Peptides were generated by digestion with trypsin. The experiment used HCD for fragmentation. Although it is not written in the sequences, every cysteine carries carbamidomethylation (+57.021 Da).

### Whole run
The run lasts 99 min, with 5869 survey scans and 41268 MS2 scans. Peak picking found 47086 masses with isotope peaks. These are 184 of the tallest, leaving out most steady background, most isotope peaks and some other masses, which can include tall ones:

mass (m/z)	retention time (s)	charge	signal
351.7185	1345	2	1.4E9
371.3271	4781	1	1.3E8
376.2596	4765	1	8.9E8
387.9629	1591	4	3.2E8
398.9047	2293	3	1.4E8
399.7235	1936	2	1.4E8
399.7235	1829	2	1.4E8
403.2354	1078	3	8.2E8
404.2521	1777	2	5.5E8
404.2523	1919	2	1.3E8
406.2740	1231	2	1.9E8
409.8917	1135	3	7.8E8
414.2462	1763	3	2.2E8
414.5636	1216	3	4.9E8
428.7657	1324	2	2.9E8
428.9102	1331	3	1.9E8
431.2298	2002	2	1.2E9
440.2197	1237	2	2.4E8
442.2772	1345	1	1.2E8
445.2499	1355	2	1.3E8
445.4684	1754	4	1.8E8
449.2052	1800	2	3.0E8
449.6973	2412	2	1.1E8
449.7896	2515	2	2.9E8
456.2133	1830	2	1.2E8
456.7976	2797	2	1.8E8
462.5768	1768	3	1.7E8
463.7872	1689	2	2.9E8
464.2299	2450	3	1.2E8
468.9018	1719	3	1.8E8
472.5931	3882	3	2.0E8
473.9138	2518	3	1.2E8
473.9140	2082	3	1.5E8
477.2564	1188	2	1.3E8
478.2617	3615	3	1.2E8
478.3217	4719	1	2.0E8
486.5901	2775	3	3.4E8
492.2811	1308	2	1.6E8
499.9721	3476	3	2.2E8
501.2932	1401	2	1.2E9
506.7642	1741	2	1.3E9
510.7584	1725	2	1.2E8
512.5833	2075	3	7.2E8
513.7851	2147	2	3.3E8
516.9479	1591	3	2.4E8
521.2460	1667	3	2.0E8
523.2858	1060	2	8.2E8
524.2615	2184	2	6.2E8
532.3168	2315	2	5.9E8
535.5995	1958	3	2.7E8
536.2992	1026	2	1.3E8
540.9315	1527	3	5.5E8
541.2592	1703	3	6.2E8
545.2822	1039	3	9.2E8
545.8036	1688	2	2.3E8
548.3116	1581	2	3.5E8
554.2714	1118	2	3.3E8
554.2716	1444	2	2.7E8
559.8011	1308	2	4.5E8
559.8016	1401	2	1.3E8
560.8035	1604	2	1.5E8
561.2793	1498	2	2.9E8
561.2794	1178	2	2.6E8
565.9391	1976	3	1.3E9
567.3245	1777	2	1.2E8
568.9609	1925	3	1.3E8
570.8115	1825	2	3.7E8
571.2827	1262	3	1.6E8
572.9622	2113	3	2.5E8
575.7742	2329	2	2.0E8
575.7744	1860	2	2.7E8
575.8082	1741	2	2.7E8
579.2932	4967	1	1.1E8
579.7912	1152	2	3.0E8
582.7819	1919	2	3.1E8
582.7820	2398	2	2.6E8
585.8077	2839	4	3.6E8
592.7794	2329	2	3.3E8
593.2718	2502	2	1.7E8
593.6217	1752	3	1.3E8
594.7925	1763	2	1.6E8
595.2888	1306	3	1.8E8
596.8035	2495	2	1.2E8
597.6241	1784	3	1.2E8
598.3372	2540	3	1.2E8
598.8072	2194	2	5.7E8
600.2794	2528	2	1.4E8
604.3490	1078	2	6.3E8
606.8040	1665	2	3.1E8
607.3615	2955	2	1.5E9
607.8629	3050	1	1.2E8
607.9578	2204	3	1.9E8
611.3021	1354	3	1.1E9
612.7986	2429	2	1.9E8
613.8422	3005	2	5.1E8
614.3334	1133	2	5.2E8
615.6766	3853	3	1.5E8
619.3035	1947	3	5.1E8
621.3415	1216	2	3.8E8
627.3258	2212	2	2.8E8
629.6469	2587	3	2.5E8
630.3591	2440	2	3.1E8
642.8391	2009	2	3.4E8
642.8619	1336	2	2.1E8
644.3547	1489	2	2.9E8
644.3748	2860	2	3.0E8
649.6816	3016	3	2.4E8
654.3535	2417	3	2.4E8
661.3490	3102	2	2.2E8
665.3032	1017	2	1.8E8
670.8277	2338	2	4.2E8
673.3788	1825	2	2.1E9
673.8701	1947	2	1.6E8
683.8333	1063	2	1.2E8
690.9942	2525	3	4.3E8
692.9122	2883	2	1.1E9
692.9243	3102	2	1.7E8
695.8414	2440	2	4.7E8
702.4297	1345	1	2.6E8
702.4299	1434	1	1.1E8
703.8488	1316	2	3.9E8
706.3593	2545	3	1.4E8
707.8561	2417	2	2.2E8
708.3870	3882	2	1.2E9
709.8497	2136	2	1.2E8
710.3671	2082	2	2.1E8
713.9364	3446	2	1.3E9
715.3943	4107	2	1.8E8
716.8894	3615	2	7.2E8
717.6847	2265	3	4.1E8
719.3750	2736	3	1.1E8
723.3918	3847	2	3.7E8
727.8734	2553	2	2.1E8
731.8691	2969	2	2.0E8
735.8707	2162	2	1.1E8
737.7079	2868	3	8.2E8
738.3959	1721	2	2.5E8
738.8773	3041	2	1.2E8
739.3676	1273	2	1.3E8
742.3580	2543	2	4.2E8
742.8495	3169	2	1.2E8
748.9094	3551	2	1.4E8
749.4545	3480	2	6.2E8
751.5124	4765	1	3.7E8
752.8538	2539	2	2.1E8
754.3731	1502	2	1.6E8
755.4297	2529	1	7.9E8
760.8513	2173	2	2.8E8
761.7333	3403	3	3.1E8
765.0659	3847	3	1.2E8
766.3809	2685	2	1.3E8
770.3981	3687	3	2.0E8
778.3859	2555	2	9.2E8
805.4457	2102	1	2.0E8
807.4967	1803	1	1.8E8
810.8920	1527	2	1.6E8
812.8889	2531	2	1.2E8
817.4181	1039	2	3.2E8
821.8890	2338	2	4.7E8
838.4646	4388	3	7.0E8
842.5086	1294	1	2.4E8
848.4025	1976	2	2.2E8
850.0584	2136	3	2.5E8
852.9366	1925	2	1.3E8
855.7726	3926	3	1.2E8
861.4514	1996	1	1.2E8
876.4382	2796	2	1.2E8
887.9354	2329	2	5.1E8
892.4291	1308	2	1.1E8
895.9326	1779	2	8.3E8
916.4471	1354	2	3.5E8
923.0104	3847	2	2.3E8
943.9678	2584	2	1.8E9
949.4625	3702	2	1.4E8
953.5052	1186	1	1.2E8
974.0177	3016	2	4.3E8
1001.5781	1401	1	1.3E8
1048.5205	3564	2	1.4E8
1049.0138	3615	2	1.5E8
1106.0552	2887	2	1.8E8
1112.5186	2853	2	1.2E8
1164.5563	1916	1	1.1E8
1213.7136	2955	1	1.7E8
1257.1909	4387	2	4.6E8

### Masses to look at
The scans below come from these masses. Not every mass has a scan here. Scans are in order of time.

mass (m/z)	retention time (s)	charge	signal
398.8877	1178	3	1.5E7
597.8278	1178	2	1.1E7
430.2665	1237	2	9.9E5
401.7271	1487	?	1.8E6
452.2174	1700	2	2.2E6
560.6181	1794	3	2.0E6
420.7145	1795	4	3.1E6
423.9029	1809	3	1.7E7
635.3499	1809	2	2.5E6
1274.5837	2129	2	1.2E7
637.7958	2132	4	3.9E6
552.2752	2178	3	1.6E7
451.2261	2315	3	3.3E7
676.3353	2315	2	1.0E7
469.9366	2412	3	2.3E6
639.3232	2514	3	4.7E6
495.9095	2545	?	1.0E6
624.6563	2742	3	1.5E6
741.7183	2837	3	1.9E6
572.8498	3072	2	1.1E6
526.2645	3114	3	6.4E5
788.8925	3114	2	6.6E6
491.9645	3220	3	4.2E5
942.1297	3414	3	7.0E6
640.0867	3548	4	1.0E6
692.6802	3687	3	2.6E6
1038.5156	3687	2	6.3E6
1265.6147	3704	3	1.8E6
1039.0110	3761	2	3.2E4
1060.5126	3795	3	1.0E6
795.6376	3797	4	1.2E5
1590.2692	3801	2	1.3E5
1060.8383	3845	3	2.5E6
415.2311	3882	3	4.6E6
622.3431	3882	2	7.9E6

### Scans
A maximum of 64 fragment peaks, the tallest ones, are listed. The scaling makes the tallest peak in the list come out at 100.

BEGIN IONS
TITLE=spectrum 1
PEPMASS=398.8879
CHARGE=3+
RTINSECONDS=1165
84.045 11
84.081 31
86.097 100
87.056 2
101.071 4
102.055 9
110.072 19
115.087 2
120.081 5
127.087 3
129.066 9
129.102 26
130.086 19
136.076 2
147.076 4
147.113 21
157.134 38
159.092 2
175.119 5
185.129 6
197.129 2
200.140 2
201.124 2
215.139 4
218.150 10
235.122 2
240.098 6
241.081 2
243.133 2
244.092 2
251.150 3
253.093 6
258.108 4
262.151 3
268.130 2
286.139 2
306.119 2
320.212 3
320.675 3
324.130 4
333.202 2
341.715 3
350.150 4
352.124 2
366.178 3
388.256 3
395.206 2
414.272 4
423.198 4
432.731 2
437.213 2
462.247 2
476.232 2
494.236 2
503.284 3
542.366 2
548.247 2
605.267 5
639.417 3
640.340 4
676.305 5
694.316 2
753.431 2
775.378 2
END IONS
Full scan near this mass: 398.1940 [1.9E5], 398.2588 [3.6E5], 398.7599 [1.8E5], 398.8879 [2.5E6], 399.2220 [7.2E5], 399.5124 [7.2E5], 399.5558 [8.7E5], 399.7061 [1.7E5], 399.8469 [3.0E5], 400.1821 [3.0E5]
ID: ALEQLHDAVAK [near certain]
Peak identities: 86.097 [immonium L/I]; 157.134 [a2]; 84.081 [immonium K-NH3]; 129.102 [y1-H2O]; 147.113 [y1]; 130.086 [y1-NH3]; 110.072 [immonium H]; 84.045 [immonium E-H2O]; 218.150 [y2]; 102.055 [immonium E]; 253.093 [internal HD]; 240.098 [internal EQ-H2O]; 185.129 [b2]; 324.130 [internal HDA]; 101.071 [immonium Q]; 215.139 [internal LE-CO]; 640.340 [y6]; 258.108 [internal EQ]; 423.198 [internal HDAV]; 320.675 [y6 2+]; 503.284 [y5]; 388.256 [y4]; 251.150 [internal LH]; 366.178 [internal LHD]; 437.213 [internal LHDA]; 200.140 [y2-H2O]; 286.139 [internal DAV]; 494.236 [internal QLHD]; 432.731 [y8-NH3 2+]; 243.133 [internal LE]; 753.431 [y7]; 201.124 [y2-NH3]

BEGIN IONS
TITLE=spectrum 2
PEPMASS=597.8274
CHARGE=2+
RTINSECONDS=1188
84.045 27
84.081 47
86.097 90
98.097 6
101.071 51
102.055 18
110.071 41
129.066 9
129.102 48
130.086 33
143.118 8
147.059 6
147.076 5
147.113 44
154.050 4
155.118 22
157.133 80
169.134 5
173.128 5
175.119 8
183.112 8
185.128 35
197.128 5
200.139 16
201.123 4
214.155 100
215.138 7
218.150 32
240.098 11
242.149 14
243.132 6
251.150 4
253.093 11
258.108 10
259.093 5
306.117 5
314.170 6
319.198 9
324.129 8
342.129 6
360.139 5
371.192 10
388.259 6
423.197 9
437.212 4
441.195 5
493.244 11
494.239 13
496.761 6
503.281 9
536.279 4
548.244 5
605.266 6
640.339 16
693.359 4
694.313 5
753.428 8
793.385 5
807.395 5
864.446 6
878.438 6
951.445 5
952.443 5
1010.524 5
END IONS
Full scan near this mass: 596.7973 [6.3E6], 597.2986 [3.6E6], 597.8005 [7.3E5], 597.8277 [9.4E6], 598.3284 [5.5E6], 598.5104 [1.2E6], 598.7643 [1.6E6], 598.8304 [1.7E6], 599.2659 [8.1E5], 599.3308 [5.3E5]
Same neutral mass as scan 1, in a different charge state and at about the same time. Recurring here: that scan's b2, y1, y2, y4, y5, y6 and y7.
ID: ALEQLHDAVAK [near certain]
Peak identities: 214.155 [internal QL-CO]; 86.097 [immonium L/I]; 157.133 [a2]; 101.071 [immonium Q]; 129.102 [y1-H2O]; 84.081 [immonium K-NH3]; 147.113 [y1]; 110.071 [immonium H]; 185.128 [b2]; 130.086 [y1-NH3]; 218.150 [y2]; 84.045 [immonium E-H2O]; 102.055 [immonium E]; 200.139 [y2-H2O]; 640.339 [y6]; 242.149 [internal QL]; 494.239 [internal QLHD]; 240.098 [internal EQ-H2O]; 253.093 [internal HD]; 371.192 [internal LEQ]; 258.108 [internal EQ]; 423.197 [internal HDAV]; 503.281 [y5]; 753.428 [y7]; 324.129 [internal HDA]; 215.138 [internal LE-CO]; 388.259 [y4]; 243.132 [internal LE]; 496.761 [y9-H2O 2+]; 314.170 [b3]; 878.438 [b8]; 1010.524 [y9]; 807.395 [b7]; 251.150 [internal LH]; 201.123 [y2-NH3]; 437.212 [internal LHDA]

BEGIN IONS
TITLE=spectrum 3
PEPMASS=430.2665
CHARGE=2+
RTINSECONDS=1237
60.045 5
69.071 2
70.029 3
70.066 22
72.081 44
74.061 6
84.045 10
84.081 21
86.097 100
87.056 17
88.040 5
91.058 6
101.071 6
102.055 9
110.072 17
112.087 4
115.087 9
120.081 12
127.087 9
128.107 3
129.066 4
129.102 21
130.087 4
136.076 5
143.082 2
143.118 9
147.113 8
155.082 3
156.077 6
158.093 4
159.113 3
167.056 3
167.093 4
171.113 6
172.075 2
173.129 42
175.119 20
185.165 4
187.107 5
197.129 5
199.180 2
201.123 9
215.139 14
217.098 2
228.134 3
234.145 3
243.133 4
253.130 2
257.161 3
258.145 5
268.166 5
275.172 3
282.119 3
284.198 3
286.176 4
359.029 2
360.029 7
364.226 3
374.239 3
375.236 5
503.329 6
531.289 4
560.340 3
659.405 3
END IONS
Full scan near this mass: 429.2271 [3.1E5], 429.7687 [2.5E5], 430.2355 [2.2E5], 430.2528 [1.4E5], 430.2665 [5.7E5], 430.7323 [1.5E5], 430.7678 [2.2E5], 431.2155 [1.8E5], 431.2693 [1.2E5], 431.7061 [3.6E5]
ID: SIVSVVQK [near certain]
Peak identities: 86.097 [immonium L/I]; 72.081 [immonium V]; 173.129 [a2]; 129.102 [y1-H2O]; 84.081 [immonium K-NH3]; 84.045 [immonium Q-NH3]; 201.123 [b2]; 147.113 [y1]; 101.071 [immonium Q]; 258.145 [y2-NH3]; 60.045 [a1]; 268.166 [internal VSV-H2O]; 187.107 [internal VS]; 130.087 [y1-NH3]; 286.176 [internal VSV]; 228.134 [internal VQ]; 275.172 [y2]; 560.340 [y5]; 257.161 [y2-H2O]; 374.239 [y3]; 159.113 [internal VS-CO]; 659.405 [y6]

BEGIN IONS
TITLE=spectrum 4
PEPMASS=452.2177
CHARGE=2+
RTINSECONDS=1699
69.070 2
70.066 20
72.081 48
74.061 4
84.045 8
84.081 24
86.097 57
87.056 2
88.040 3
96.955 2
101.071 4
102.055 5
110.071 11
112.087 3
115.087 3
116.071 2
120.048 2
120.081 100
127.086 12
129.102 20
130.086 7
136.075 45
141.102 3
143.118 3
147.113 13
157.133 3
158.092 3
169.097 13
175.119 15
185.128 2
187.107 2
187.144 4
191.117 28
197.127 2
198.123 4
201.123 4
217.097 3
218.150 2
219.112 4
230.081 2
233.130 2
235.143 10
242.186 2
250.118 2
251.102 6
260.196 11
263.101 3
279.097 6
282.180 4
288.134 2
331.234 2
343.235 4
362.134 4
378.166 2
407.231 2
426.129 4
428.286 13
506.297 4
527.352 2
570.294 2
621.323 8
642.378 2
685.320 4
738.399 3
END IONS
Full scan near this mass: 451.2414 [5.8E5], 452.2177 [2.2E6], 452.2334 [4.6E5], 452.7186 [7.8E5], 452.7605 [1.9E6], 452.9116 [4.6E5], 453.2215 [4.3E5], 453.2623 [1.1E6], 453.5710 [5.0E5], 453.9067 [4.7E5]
ID: AFDYM[+15.9949]LK [near certain]
Peak identities: 120.081 [immonium F]; 86.097 [immonium L/I]; 136.075 [immonium Y]; 191.117 [a2]; 84.081 [immonium K-NH3]; 129.102 [y1-H2O]; 147.113 [y1]; 260.196 [y2]; 621.323 [y5-CH4SO]; 130.086 [y1-NH3]; 279.097 [internal DY]; 251.102 [internal DY-CO]; 426.129 [internal DYM[+15.9949]]; 219.112 [b2]; 506.297 [y4-CH4SO]; 685.320 [y5]; 343.235 [y3-CH4SO]; 88.040 [immonium D]; 263.101 [internal FD]; 407.231 [y3]; 570.294 [y4]; 242.186 [y2-H2O]
Another precursor seems to contribute: VYDVPAIK [z=2] - 331.234 [y3]; 378.166 [b3]; 428.286 [y4]; 527.352 [y5]; 642.378 [y6]

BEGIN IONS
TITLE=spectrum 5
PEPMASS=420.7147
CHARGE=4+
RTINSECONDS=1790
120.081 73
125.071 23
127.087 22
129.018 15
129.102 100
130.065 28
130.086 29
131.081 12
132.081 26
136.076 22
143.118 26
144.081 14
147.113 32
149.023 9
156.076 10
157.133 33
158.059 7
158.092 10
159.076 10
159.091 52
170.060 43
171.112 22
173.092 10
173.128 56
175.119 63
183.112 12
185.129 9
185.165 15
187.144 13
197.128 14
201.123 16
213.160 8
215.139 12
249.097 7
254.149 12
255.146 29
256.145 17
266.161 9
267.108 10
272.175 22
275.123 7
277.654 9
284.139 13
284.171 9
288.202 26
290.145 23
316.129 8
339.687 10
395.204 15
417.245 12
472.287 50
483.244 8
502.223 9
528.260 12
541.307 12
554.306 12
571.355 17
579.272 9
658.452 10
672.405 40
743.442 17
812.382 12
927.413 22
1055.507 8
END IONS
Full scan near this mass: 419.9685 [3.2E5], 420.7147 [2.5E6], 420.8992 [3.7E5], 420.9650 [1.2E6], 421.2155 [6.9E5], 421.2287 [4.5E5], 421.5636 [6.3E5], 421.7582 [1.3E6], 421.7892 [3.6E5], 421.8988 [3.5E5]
ID: VPWEIKDEEHEIR [near certain]
Peak identities: 175.119 [y1]; 159.091 [immonium W]; 288.202 [y2]; 927.413 [y7]; 197.128 [b2]; 528.260 [y8 2+]; 812.382 [y6]; 554.306 [y4]; 417.245 [y3]; 158.092 [y1-NH3]; 277.654 [y4 2+]; 1055.507 [y8]

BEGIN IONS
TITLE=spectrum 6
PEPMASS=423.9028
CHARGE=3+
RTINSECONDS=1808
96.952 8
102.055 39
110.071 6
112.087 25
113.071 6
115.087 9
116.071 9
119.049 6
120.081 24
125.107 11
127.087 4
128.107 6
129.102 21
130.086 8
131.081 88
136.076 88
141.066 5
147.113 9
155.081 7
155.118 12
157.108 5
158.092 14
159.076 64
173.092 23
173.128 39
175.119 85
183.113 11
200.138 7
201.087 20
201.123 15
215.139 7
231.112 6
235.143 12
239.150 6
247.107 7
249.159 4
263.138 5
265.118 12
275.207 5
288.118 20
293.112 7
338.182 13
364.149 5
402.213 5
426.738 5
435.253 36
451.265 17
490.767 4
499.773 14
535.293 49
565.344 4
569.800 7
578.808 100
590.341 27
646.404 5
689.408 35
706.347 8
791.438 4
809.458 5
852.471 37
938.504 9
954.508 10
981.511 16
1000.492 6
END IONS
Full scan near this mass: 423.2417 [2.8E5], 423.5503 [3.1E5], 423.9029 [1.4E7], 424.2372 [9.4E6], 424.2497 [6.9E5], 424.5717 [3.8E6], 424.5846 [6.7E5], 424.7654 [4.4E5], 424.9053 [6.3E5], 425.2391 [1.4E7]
ID: LSAEYVRLYR [near certain]
Peak identities: 578.808 [y9 2+]; 136.076 [immonium Y]; 131.081 [internal SA-CO]; 175.119 [y1]; 159.076 [internal SA]; 535.293 [y8 2+]; 173.128 [a2]; 102.055 [immonium E]; 852.471 [y6-NH3]; 435.253 [y6 2+]; 689.408 [y5-NH3]; 590.341 [y4-NH3]; 112.087 [immonium R-NH3]; 173.092 [internal AE-CO]; 201.087 [internal AE]; 288.118 [internal SAE]; 451.265 [y3]; 981.511 [y7-NH3]; 201.123 [b2]; 499.773 [y7 2+]; 158.092 [y1-NH3]; 338.182 [y2]; 235.143 [internal YV-CO]; 265.118 [internal EY-CO]; 183.113 [b2-H2O]; 569.800 [y9-H2O 2+]; 293.112 [internal EY]; 426.738 [y6-NH3 2+]; 263.138 [internal YV]; 141.066 [internal SA-H2O]; 364.149 [internal AEY]; 157.108 [y1-H2O]; 490.767 [y7-H2O 2+]

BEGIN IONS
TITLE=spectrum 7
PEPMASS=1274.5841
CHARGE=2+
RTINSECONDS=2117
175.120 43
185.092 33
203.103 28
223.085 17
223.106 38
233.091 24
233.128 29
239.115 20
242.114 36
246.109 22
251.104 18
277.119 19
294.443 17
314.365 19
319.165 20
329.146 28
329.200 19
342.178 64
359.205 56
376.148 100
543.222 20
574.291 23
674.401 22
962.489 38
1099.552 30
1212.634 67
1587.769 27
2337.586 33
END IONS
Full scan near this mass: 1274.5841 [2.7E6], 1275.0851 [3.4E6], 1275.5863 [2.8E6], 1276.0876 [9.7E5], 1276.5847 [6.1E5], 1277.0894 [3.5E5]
ID: TTGSYSYGGSPYDIHTSSLSQPSR [very likely]
Peak identities: 376.148 [internal PYD]; 1212.634 [y11]; 342.178 [y3-NH3]; 359.205 [y3]; 175.120 [y1]; 962.489 [y9]; 223.106 [internal SY-CO]; 242.114 [b3-H2O]; 185.092 [b2-H2O]; 1099.552 [y10]; 329.146 [b4-H2O]; 203.103 [b2]; 1587.769 [y14]; 233.091 [internal SY-H2O]; 574.291 [y5]; 246.109 [internal TGS]; 239.115 [internal HT]; 251.104 [internal SY]

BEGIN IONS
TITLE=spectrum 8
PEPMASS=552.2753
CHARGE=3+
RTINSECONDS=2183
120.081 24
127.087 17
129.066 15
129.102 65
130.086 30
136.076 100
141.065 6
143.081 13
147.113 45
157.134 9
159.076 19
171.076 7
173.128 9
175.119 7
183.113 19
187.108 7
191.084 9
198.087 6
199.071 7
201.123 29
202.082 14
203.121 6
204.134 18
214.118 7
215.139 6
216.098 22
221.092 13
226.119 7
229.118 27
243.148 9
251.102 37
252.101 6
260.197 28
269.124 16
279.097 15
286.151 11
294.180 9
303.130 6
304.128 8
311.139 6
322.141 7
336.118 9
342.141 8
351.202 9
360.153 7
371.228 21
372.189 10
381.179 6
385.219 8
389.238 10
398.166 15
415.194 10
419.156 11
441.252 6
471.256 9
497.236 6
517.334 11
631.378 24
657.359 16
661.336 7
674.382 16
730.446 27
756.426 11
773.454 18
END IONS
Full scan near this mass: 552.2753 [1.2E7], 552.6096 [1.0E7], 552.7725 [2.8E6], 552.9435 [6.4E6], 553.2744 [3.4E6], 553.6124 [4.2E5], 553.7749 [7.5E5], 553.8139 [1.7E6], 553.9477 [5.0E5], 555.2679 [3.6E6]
ID: IDYGTNSMVNK[+43.0058]EIK [long shot]
Peak identities: 136.076 [immonium Y]; 129.102 [y1-H2O]; 147.113 [y1]; 130.086 [y1-NH3]; 201.123 [a2]; 260.197 [y2]; 229.118 [b2]; 371.228 [y3-H2O]; 773.454 [y6]; 674.382 [y5]; 657.359 [y5-NH3]; 756.426 [y6-NH3]; 389.238 [y3]; 415.194 [internal NK[+43.0058]E]; 336.118 [internal DYG]; 385.219 [internal VNK[+43.0058]]; 304.128 [internal YGT-H2O]; 360.153 [internal GTNS]; 322.141 [internal YGT]; 303.130 [internal TNS]

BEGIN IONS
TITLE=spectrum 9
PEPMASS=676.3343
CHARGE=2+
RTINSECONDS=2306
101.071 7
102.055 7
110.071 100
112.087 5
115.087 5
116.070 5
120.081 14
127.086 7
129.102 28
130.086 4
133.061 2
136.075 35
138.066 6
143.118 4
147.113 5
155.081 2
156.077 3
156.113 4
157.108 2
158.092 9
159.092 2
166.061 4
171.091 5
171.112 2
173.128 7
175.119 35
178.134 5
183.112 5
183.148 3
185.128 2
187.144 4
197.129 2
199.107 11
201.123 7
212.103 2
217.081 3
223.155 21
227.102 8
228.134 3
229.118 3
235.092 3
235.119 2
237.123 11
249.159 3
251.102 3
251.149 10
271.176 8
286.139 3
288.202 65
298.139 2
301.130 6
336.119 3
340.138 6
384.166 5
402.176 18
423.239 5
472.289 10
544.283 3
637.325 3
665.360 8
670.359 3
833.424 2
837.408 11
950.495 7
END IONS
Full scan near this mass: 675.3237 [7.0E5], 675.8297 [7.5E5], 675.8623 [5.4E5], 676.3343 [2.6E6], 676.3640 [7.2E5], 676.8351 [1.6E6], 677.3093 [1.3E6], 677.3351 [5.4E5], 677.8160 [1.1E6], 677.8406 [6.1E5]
ID: TYHIGDYVDIR [near certain]
Peak identities: 110.071 [immonium H]; 288.202 [y2]; 136.075 [immonium Y]; 175.119 [y1]; 223.155 [internal HI-CO]; 402.176 [b3]; 837.408 [y7]; 237.123 [a2]; 251.149 [internal HI]; 158.092 [y1-NH3]; 665.360 [y5]; 271.176 [y2-NH3]; 950.495 [y8]; 201.123 [internal DI-CO]; 301.130 [internal YH]; 384.166 [b3-H2O]; 112.087 [immonium R-NH3]; 143.118 [internal IG-CO]; 544.283 [y9 2+]; 229.118 [internal DI]; 336.119 [internal GDY]; 286.139 [internal IGD]; 171.112 [internal IG]; 157.108 [y1-H2O]

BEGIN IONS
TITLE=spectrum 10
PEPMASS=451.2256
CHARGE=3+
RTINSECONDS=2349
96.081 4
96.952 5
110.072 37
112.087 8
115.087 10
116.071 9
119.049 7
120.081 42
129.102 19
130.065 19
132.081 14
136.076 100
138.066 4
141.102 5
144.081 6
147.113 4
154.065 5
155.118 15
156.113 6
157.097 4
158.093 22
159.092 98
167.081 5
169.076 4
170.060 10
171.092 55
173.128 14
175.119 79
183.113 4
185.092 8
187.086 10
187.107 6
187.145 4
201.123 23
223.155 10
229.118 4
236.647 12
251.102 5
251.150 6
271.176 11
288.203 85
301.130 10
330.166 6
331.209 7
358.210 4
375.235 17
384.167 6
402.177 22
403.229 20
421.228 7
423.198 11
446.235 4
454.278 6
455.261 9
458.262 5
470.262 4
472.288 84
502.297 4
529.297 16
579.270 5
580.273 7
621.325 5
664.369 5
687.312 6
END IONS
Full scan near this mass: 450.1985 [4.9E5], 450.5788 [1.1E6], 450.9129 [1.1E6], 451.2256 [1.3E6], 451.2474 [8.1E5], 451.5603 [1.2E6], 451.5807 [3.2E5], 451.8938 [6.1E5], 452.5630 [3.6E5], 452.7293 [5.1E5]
Same neutral mass as scan 9, in a different charge state. Shared peaks include scan 9's b3, y1 and y2.
ID: TYHIGDYVDIR [near certain]
Peak identities: 136.076 [immonium Y]; 288.203 [y2]; 175.119 [y1]; 110.072 [immonium H]; 158.093 [y1-NH3]; 402.177 [b3]; 403.229 [y3]; 271.176 [y2-NH3]; 423.198 [internal HIGD]; 112.087 [immonium R-NH3]; 580.273 [b10-H2O 2+]; 384.167 [b3-H2O]; 687.312 [b6]; 502.297 [y4]

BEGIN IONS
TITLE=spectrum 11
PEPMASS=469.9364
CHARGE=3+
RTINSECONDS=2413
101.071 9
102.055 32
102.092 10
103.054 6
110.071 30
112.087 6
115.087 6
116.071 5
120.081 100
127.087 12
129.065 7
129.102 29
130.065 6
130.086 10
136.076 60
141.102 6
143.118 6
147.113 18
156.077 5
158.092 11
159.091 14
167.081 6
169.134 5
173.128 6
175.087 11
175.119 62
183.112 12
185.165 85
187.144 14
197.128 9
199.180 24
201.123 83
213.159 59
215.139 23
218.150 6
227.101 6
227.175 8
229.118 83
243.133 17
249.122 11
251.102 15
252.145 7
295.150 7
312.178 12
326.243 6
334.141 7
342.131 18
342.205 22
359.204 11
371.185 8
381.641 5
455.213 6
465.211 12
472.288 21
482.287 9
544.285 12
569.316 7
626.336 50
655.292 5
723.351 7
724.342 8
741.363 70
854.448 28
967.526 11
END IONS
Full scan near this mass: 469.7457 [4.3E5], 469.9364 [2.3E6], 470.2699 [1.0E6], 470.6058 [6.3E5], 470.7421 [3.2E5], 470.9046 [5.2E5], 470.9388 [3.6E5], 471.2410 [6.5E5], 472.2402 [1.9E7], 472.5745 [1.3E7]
ID: VEIVILN[+0.9840]GSGIHR [near certain]
Peak identities: 229.118 [b2]; 201.123 [a2]; 741.363 [y7]; 175.119 [y1]; 626.336 [y6]; 102.055 [immonium E]; 110.071 [immonium H]; 854.448 [y8]; 342.205 [b3]; 312.178 [y2]; 967.526 [y9]; 158.092 [y1-NH3]; 482.287 [y4]; 724.342 [y7-NH3]; 371.185 [y7 2+]; 295.150 [y2-NH3]; 569.316 [y5]; 723.351 [y7-H2O]; 112.087 [immonium R-NH3]; 326.243 [internal IVI]

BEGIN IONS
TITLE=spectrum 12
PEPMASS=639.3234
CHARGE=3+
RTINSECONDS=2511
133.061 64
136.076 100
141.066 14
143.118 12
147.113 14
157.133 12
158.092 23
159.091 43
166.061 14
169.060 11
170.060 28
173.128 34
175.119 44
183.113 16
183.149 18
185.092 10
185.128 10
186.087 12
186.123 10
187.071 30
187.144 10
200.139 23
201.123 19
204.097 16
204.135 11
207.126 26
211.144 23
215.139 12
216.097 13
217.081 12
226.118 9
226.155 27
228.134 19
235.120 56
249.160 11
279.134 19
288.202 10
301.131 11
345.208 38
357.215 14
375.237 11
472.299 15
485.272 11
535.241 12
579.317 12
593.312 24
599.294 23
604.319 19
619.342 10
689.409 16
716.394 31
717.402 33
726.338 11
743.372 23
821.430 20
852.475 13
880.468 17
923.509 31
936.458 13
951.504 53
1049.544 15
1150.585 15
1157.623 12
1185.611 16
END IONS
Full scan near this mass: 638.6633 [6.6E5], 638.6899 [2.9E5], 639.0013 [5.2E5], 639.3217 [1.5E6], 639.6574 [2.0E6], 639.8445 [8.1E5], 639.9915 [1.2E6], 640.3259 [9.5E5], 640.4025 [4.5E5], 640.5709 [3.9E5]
ID: LYRNGIYAPHWNINAN [near certain]
Peak identities: 136.076 [immonium Y]; 133.061 [y1]; 951.504 [b8]; 159.091 [immonium W]; 717.402 [b6]; 923.509 [a8]; 187.071 [y2-NH3]; 593.312 [b10 2+]; 743.372 [b12 2+]; 604.319 [b5]; 880.468 [b7]; 689.409 [a6]; 1185.611 [b10]; 204.097 [y2]; 852.475 [a7]; 186.087 [y2-H2O]; 535.241 [internal PHWN]; 1157.623 [a10]; 249.160 [a2]

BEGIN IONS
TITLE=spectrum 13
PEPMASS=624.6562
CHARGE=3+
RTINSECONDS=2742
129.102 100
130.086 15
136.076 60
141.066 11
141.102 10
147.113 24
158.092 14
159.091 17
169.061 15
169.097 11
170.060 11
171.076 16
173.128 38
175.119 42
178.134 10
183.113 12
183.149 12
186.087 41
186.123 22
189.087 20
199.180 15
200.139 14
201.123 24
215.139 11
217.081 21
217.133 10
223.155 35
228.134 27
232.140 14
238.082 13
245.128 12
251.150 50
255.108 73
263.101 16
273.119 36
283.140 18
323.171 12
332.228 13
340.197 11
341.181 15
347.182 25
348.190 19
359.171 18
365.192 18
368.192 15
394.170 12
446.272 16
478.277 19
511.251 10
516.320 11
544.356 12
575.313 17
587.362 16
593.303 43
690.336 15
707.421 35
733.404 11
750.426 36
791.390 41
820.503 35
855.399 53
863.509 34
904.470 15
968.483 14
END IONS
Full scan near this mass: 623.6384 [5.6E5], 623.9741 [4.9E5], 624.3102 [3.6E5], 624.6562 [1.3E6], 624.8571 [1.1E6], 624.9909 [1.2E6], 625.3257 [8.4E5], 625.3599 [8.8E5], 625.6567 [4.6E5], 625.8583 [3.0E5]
ID: HLNLDFDLITDENGKK [near certain]
Peak identities: 129.102 [y1-H2O]; 855.399 [b7]; 251.150 [b2]; 593.303 [b5]; 791.390 [y7]; 223.155 [a2]; 347.182 [b3-H2O]; 147.113 [y1]; 478.277 [b4]; 365.192 [b3]; 575.313 [y5]; 446.272 [y4]; 130.086 [y1-NH3]; 904.470 [y8]; 690.336 [y6]; 968.483 [b8]; 332.228 [y3]

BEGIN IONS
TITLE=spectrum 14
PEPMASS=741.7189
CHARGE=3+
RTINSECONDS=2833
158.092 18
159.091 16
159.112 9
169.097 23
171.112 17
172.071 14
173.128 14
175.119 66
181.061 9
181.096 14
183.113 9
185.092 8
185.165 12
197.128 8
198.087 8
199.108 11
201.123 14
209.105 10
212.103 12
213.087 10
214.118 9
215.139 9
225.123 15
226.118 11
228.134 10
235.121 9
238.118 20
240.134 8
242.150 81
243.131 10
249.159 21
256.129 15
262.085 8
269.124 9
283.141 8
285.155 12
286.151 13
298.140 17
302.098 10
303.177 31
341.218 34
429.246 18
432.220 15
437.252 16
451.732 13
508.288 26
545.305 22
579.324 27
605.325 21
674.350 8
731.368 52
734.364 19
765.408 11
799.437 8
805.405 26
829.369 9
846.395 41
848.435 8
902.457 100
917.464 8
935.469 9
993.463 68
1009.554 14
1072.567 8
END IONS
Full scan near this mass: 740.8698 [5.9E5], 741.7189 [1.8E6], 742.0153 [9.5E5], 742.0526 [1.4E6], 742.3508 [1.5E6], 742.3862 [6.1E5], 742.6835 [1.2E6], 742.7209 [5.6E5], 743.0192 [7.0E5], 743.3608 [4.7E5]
ID: SVLHAAWTSPTGLPAETSIER [near certain]
Peak identities: 902.457 [y8]; 175.119 [y1]; 579.324 [b6]; 508.288 [b5]; 805.405 [y7]; 169.097 [b2-H2O]; 605.325 [y5]; 238.118 [internal PTG-H2O]; 734.364 [y6]; 158.092 [y1-NH3]; 298.140 [internal PAE]; 437.252 [b4]; 159.091 [immonium W]; 256.129 [internal PTG]; 451.732 [y8 2+]; 286.151 [y2-H2O]; 765.408 [b7]; 935.469 [b9-H2O]; 159.112 [a2]; 848.435 [b8-H2O]; 1072.567 [y10]

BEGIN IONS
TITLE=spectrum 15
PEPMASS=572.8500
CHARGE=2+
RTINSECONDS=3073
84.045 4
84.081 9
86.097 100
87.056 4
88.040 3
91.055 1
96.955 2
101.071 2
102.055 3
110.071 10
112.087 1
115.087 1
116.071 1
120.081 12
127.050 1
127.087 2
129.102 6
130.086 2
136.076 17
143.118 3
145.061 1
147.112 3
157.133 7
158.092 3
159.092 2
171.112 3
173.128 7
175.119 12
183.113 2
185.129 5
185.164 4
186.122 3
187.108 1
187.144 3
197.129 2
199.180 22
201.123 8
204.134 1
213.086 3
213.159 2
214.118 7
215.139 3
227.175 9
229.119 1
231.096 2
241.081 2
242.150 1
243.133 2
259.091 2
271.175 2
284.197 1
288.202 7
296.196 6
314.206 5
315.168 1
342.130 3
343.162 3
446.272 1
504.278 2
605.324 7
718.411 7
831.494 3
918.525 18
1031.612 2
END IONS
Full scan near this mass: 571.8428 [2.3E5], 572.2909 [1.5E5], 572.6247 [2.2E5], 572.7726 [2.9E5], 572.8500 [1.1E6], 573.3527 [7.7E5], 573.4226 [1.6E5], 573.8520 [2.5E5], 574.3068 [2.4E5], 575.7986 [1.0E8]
ID: ILSLLTSEIR [near certain]
Peak identities: 86.097 [immonium L/I]; 199.180 [a2]; 918.525 [y8]; 175.119 [y1]; 227.175 [b2]; 201.123 [internal LS]; 605.324 [y5]; 718.411 [y6]; 288.202 [y2]; 173.128 [internal LS-CO]; 296.196 [b3-H2O]; 314.206 [b3]; 84.045 [immonium E-H2O]; 102.055 [immonium E]; 158.092 [y1-NH3]; 831.494 [y7]; 187.144 [internal LT-CO]; 215.139 [internal LT]; 243.133 [internal EI]; 271.175 [y2-NH3]; 1031.612 [y9]; 183.113 [internal LS-H2O]; 504.278 [y4]; 197.129 [internal LT-H2O]; 112.087 [immonium R-NH3]

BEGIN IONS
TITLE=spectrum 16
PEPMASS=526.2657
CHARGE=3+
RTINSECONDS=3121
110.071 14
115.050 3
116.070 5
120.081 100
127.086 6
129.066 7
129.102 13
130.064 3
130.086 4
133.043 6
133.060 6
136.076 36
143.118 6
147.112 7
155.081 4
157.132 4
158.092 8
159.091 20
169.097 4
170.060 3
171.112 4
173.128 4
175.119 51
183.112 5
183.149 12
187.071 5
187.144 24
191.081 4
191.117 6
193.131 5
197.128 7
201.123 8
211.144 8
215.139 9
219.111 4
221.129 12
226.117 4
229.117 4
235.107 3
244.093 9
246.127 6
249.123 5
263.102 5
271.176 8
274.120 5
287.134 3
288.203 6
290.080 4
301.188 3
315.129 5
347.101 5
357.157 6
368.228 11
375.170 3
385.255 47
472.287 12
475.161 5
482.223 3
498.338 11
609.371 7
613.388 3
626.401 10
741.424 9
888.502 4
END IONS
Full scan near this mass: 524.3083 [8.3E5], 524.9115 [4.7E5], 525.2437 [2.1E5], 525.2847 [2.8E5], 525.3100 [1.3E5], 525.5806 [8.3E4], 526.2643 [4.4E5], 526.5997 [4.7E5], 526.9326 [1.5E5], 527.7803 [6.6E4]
ID: AGGECLTFDQLPLR [near certain]
Peak identities: 120.081 [immonium F]; 175.119 [y1]; 385.255 [y3]; 187.144 [internal LT-CO]; 183.149 [internal LP-CO]; 221.129 [internal TF-CO]; 368.228 [y3-NH3]; 498.338 [y4]; 626.401 [y5]; 244.093 [internal DQ]; 741.424 [y6]; 215.139 [internal LT]; 211.144 [internal LP]; 158.092 [a3]; 271.176 [y2-NH3]; 197.128 [internal LT-H2O]; 129.066 [b2]; 609.371 [y5-NH3]; 357.157 [internal CLT-H2O]; 133.043 [immonium C(cam)]; 288.203 [y2]; 246.127 [internal CL-CO]; 263.102 [internal FD]; 193.131 [y3 2+]; 187.071 [internal GE]; 249.123 [internal TF]; 274.120 [internal CL]; 475.161 [b5]; 347.101 [internal GEC]; 315.129 [b4]; 290.080 [internal EC]; 235.107 [internal FD-CO]; 287.134 [a4]; 115.050 [internal GG]; 375.170 [internal CLT]

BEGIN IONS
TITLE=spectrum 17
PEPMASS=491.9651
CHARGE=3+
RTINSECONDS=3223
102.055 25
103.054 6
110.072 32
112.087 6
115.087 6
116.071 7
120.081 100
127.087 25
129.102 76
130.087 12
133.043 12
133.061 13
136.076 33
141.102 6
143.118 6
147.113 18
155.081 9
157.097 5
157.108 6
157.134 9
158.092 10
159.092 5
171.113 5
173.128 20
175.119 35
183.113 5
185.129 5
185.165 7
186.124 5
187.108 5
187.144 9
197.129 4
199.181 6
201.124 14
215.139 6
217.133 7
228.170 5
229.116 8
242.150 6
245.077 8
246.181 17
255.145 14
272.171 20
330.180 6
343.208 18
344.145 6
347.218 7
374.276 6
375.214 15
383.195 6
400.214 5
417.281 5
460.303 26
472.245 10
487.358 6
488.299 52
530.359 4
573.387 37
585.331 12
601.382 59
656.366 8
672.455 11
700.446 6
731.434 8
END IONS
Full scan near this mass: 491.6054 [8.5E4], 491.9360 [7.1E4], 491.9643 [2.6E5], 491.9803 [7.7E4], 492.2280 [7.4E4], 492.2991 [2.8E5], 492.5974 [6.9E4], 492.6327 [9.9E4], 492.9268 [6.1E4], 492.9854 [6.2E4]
ID: RFALLVEDLK[+43.0058]VK [likely]
Peak identities: 120.081 [immonium F]; 129.102 [y1-H2O]; 601.382 [b5]; 488.299 [b4]; 573.387 [a5]; 460.303 [a4]; 102.055 [immonium E]; 147.113 [y1]; 246.181 [y2]; 375.214 [b3]; 130.087 [y1-NH3]; 672.455 [a6]; 347.218 [a3]; 112.087 [immonium R-NH3]; 700.446 [b6]; 344.145 [internal VED]; 228.170 [y2-H2O]; 417.281 [y3]; 530.359 [y4]

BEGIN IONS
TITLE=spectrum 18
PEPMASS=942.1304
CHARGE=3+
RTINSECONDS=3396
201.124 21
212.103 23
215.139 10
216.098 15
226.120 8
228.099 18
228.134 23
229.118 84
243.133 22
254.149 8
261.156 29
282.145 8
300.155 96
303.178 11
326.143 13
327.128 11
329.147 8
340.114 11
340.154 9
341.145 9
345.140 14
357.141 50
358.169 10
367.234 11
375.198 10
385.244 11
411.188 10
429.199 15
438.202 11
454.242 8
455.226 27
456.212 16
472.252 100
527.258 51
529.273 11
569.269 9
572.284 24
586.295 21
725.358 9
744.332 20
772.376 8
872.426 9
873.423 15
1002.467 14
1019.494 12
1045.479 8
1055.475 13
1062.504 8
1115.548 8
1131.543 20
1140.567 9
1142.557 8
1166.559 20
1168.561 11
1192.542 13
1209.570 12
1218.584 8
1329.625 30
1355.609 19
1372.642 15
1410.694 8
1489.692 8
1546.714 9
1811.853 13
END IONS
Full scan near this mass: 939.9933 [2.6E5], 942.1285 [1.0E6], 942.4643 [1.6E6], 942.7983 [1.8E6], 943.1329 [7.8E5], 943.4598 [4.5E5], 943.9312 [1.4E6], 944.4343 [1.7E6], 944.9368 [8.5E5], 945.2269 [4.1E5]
ID: LDALEPDNRIESEGGLIETWNPNNK [very likely]
Peak identities: 472.252 [y4]; 300.155 [b3]; 229.118 [b2]; 261.156 [y2]; 455.226 [y4-NH3]; 228.134 [internal GGL]; 212.103 [internal NP]; 243.133 [internal LE]; 586.295 [y5]; 201.124 [a2]; 873.423 [y7]; 429.199 [internal DALE]; 1002.467 [y8]; 327.128 [internal PDN]; 1168.561 [b21-NH3 2+]; 358.169 [y3-NH3]; 215.139 [internal LE-CO]; 375.198 [y3]; 569.269 [y5-NH3]; 725.358 [internal PDNRIE]; 772.376 [y6]; 1115.548 [y9]; 282.145 [b3-H2O]; 454.242 [y4-H2O]

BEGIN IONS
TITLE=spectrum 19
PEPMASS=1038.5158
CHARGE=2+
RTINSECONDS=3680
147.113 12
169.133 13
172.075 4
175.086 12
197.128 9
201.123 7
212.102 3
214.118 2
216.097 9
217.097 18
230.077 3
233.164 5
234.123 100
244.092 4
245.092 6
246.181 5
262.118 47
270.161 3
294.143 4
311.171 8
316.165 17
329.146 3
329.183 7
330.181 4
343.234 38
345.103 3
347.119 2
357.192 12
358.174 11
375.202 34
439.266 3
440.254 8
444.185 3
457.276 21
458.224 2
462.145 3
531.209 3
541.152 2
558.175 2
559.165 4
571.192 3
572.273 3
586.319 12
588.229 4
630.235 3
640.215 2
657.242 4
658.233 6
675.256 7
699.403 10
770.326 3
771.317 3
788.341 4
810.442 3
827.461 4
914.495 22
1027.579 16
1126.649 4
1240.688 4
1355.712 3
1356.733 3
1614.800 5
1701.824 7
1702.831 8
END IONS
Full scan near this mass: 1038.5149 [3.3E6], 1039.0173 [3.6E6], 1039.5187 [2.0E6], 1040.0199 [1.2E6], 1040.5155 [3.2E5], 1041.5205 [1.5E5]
ID: NFLSGSDDNVISQIENPVK [near certain]
Peak identities: 234.123 [a2]; 262.118 [b2]; 343.234 [y3]; 375.202 [b3]; 914.495 [y8]; 457.276 [y4]; 1027.579 [y9]; 169.133 [internal PV-CO]; 586.319 [y5]; 147.113 [y1]; 357.192 [b3-H2O]; 358.174 [b3-NH3]; 699.403 [y6]; 216.097 [internal SQ]; 197.128 [internal PV]; 440.254 [y4-NH3]; 311.171 [internal NPV]; 1702.831 [y16 13C]; 201.123 [internal LS]; 329.183 [internal ISQ]; 1701.824 [y16]; 245.092 [b2-NH3]; 246.181 [y2]; 1614.800 [y15]; 244.092 [internal EN]; 1126.649 [y10]; 1240.688 [y11]; 827.461 [y7]; 212.102 [internal NP]; 810.442 [y7-NH3]; 329.146 [internal DNV]; 1355.712 [y12]; 230.077 [internal DN]; 345.103 [internal DDN]; 439.266 [y4-H2O]; 458.224 [internal SQIE]; 214.118 [internal NV]; 347.119 [internal SGSD]

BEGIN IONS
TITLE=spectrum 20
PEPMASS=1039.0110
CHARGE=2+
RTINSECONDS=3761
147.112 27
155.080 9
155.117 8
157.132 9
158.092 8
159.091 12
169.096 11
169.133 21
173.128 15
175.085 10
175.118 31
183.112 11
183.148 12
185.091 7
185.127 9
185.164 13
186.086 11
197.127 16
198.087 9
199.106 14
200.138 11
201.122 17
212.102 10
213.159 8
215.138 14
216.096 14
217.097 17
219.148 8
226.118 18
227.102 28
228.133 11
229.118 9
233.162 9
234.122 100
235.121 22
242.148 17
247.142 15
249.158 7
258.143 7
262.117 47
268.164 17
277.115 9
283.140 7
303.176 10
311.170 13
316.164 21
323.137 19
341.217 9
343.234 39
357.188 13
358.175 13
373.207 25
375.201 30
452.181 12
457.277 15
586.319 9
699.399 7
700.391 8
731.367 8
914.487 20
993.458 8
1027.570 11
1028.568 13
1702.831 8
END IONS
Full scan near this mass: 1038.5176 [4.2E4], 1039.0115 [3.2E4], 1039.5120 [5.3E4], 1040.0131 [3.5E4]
Against scan 19, this peptide measures about 0.99 Da heavier. The peaks in common include scan 19's b3, y1, y3, y4, y5, y6, y8 and y9. Shifted by that mass: that scan's y16 to 1702.831.
ID: NFLSGSDDN[+0.9840]VISQIENPVK [likely] / NFLSGSDDNVISQIENPVK as its M+1 isotope [long shot]
Peak identities (first sequence): 234.122 [a2]; 262.117 [b2]; 343.234 [y3]; 375.201 [b3]; 147.112 [y1]; 914.487 [y8]; 457.277 [y4]; 357.188 [b3-H2O]; 311.170 [internal NPV]; 358.175 [b3-NH3]; 1028.568 [y9 13C]; 1027.570 [y9]; 586.319 [y5]; 1702.831 [y16]; 258.143 [internal LSG]; 699.399 [y6]

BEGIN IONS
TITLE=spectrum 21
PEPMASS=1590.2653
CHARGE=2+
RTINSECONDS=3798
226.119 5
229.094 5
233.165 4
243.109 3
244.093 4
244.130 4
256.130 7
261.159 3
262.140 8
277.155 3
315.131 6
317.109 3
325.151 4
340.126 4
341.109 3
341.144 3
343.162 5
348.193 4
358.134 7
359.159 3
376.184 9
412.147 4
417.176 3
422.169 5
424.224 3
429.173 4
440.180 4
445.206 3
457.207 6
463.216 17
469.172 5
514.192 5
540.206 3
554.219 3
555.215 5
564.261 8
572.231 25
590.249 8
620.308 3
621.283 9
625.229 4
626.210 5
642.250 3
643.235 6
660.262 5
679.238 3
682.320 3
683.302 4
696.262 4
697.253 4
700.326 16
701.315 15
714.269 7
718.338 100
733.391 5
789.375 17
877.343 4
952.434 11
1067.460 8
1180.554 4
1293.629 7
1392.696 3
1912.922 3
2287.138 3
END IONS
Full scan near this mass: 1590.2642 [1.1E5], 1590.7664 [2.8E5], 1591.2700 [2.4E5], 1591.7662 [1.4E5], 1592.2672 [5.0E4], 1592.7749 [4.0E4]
ID: SSQNNEAYLFINDKYVLLDYAPGTSNDK [near certain]
Peak identities: 718.338 [y7]; 572.231 [internal PGTSND]; 789.375 [y8]; 463.216 [y4]; 700.326 [y7-H2O]; 701.315 [y7-NH3]; 952.434 [y9]; 376.184 [y3]; 621.283 [y6]; 262.140 [y2]; 1067.460 [y10]; 564.261 [y5]; 714.269 [b7-NH3]; 256.130 [internal PGT]; 358.134 [internal NNE]; 1293.629 [y12]; 643.235 [b6-NH3]; 315.131 [internal NEA]; 457.207 [internal PGTSN]; 229.094 [internal NN]; 514.192 [b5-NH3]; 660.262 [b6]; 343.162 [internal IND]; 226.119 [internal APG]; 877.343 [b8-NH3]; 1180.554 [y11]; 348.193 [internal AYL]; 233.165 [internal LF-CO]; 340.126 [internal NNE-H2O]; 244.093 [internal NE]; 244.130 [y2-H2O]; 429.173 [internal NNEA]; 359.159 [y3-NH3]; 261.159 [internal LF]; 417.176 [b4]; 642.250 [b6-H2O]; 277.155 [internal YL]; 424.224 [internal YLF]; 445.206 [y4-H2O]; 1392.696 [y13]; 243.109 [internal QN]; 1912.922 [y17]; 317.109 [internal SND]

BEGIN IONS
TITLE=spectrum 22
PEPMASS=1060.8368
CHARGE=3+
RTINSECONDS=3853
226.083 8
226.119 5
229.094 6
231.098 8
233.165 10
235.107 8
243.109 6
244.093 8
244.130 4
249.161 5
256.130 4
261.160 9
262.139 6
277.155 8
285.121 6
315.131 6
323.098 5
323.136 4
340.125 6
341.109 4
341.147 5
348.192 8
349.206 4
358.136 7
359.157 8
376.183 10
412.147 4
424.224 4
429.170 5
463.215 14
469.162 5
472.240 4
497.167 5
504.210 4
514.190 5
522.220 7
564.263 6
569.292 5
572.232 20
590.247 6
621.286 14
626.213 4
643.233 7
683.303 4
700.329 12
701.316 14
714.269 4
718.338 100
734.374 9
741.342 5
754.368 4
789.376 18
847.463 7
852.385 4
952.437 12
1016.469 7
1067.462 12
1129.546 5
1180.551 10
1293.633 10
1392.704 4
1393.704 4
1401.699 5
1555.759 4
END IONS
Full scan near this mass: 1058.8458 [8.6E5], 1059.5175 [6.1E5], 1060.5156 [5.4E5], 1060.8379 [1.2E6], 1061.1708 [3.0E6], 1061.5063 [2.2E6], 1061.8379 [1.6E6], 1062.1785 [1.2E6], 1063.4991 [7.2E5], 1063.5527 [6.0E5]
ID: SSQNN[+0.9840]EAYLFINDKYVLLDYAPGTSNDK [toss-up] / SSQN[+0.9840]NEAYLFINDKYVLLDYAPGTSNDK [long shot] / SSQNNEAYLFIN[+0.9840]DKYVLLDYAPGTSNDK [long shot]
Peak identities (first sequence): 718.338 [y7]; 572.232 [internal PGTSND]; 789.376 [y8]; 463.215 [y4]; 621.286 [y6]; 701.316 [y7-NH3]; 1067.462 [y10]; 700.329 [y7-H2O]; 952.437 [y9]; 1293.633 [y12]; 233.165 [internal LF-CO]; 1180.551 [y11]; 376.183 [y3]; 261.160 [internal LF]; 235.107 [internal AY]; 359.157 [y3-NH3]; 348.192 [internal AYL]; 277.155 [internal YL]; 643.233 [b6-H2O]; 358.136 [internal QNN[+0.9840]]; 564.263 [y5]; 262.139 [y2]; 243.109 [internal QN]; 285.121 [b3-H2O]; 226.119 [internal APG]; 249.161 [internal YL-CO]; 514.190 [b5-H2O]; 256.130 [internal PGT]; 1393.704 [y13 13C]; 244.130 [y2-H2O]; 1555.759 [y14]; 714.269 [b7-H2O]; 424.224 [internal YLF]; 1392.704 [y13]

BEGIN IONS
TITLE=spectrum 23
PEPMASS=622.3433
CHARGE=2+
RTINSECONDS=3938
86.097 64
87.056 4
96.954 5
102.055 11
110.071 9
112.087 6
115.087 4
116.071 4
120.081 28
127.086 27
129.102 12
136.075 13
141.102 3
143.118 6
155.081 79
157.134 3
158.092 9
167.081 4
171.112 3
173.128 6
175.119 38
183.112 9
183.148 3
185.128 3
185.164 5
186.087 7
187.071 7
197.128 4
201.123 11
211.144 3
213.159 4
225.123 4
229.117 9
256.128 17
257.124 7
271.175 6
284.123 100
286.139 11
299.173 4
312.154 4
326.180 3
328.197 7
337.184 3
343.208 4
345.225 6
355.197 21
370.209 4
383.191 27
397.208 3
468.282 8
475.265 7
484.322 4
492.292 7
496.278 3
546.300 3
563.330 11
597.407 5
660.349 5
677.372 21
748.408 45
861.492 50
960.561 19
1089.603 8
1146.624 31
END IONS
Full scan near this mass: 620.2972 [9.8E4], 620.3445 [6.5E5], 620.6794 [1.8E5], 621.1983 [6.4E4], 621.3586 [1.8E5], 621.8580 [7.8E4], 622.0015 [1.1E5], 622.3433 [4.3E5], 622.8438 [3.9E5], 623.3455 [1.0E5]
ID: PGEVLANAFGLR [near certain]
Peak identities: 284.123 [b3]; 155.081 [b2]; 86.097 [immonium L/I]; 861.492 [y8]; 748.408 [y7]; 175.119 [y1]; 1146.624 [y11]; 120.081 [immonium F]; 127.086 [a2]; 383.191 [b4]; 355.197 [a4]; 677.372 [y6]; 960.561 [y9]; 256.128 [a3]; 201.123 [internal EV-CO]; 286.139 [internal GEV]; 563.330 [y5]; 102.055 [immonium E]; 229.117 [internal EV]; 158.092 [y1-NH3]; 1089.603 [y10]; 468.282 [a5]; 492.292 [y4]; 257.124 [internal ANA]; 328.197 [y3-NH3]; 186.087 [internal AN]; 475.265 [y4-NH3]; 187.071 [internal GE]; 112.087 [immonium R-NH3]; 345.225 [y3]; 271.175 [y2-NH3]; 143.118 [internal GL-CO]; 660.349 [y6-NH3]; 185.164 [internal VL-CO]; 87.056 [immonium N]; 213.159 [internal VL]; 299.173 [internal LAN]; 370.209 [internal LANA]; 185.128 [internal LA]; 496.278 [b5]; 171.112 [internal GL]; 157.134 [internal LA-CO]; 546.300 [y5-NH3]

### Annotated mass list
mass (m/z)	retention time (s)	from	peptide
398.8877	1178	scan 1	ALEQLHDAVAK
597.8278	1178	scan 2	ALEQLHDAVAK
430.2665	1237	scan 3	SIVSVVQK
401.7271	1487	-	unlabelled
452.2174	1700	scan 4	AFDYM[+15.9949]LK
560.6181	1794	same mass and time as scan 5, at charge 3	VPWEIKDEEHEIR
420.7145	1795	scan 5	VPWEIKDEEHEIR
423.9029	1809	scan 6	LSAEYVRLYR
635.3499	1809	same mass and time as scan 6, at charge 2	LSAEYVRLYR
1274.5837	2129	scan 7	TTGSYSYGGSPYDIHTSSLSQPSR
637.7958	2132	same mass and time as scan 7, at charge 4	TTGSYSYGGSPYDIHTSSLSQPSR
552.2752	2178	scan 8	IDYGTNSMVNK[+43.0058]EIK (only a guess)
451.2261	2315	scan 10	TYHIGDYVDIR
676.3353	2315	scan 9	TYHIGDYVDIR
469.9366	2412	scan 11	VEIVILN[+0.9840]GSGIHR
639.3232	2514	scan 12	LYRNGIYAPHWNINAN
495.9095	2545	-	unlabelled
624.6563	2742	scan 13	HLNLDFDLITDENGKK
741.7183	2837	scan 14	SVLHAAWTSPTGLPAETSIER
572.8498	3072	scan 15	ILSLLTSEIR
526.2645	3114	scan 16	AGGECLTFDQLPLR
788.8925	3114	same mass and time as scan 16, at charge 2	AGGECLTFDQLPLR
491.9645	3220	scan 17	RFALLVEDLK[+43.0058]VK (uncertain)
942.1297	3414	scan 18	LDALEPDNRIESEGGLIETWNPNNK
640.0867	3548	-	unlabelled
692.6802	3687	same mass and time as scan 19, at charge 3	NFLSGSDDNVISQIENPVK
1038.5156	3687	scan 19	NFLSGSDDNVISQIENPVK
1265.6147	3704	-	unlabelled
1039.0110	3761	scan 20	NFLSGSDDN[+0.9840]VISQIENPVK (uncertain)
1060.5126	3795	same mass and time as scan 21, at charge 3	SSQNNEAYLFINDKYVLLDYAPGTSNDK
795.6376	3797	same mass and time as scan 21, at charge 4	SSQNNEAYLFINDKYVLLDYAPGTSNDK
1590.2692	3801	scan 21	SSQNNEAYLFINDKYVLLDYAPGTSNDK
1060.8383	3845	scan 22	SSQNN[+0.9840]EAYLFINDKYVLLDYAPGTSNDK (site uncertain)
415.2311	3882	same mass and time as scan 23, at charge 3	PGEVLANAFGLR
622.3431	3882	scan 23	PGEVLANAFGLR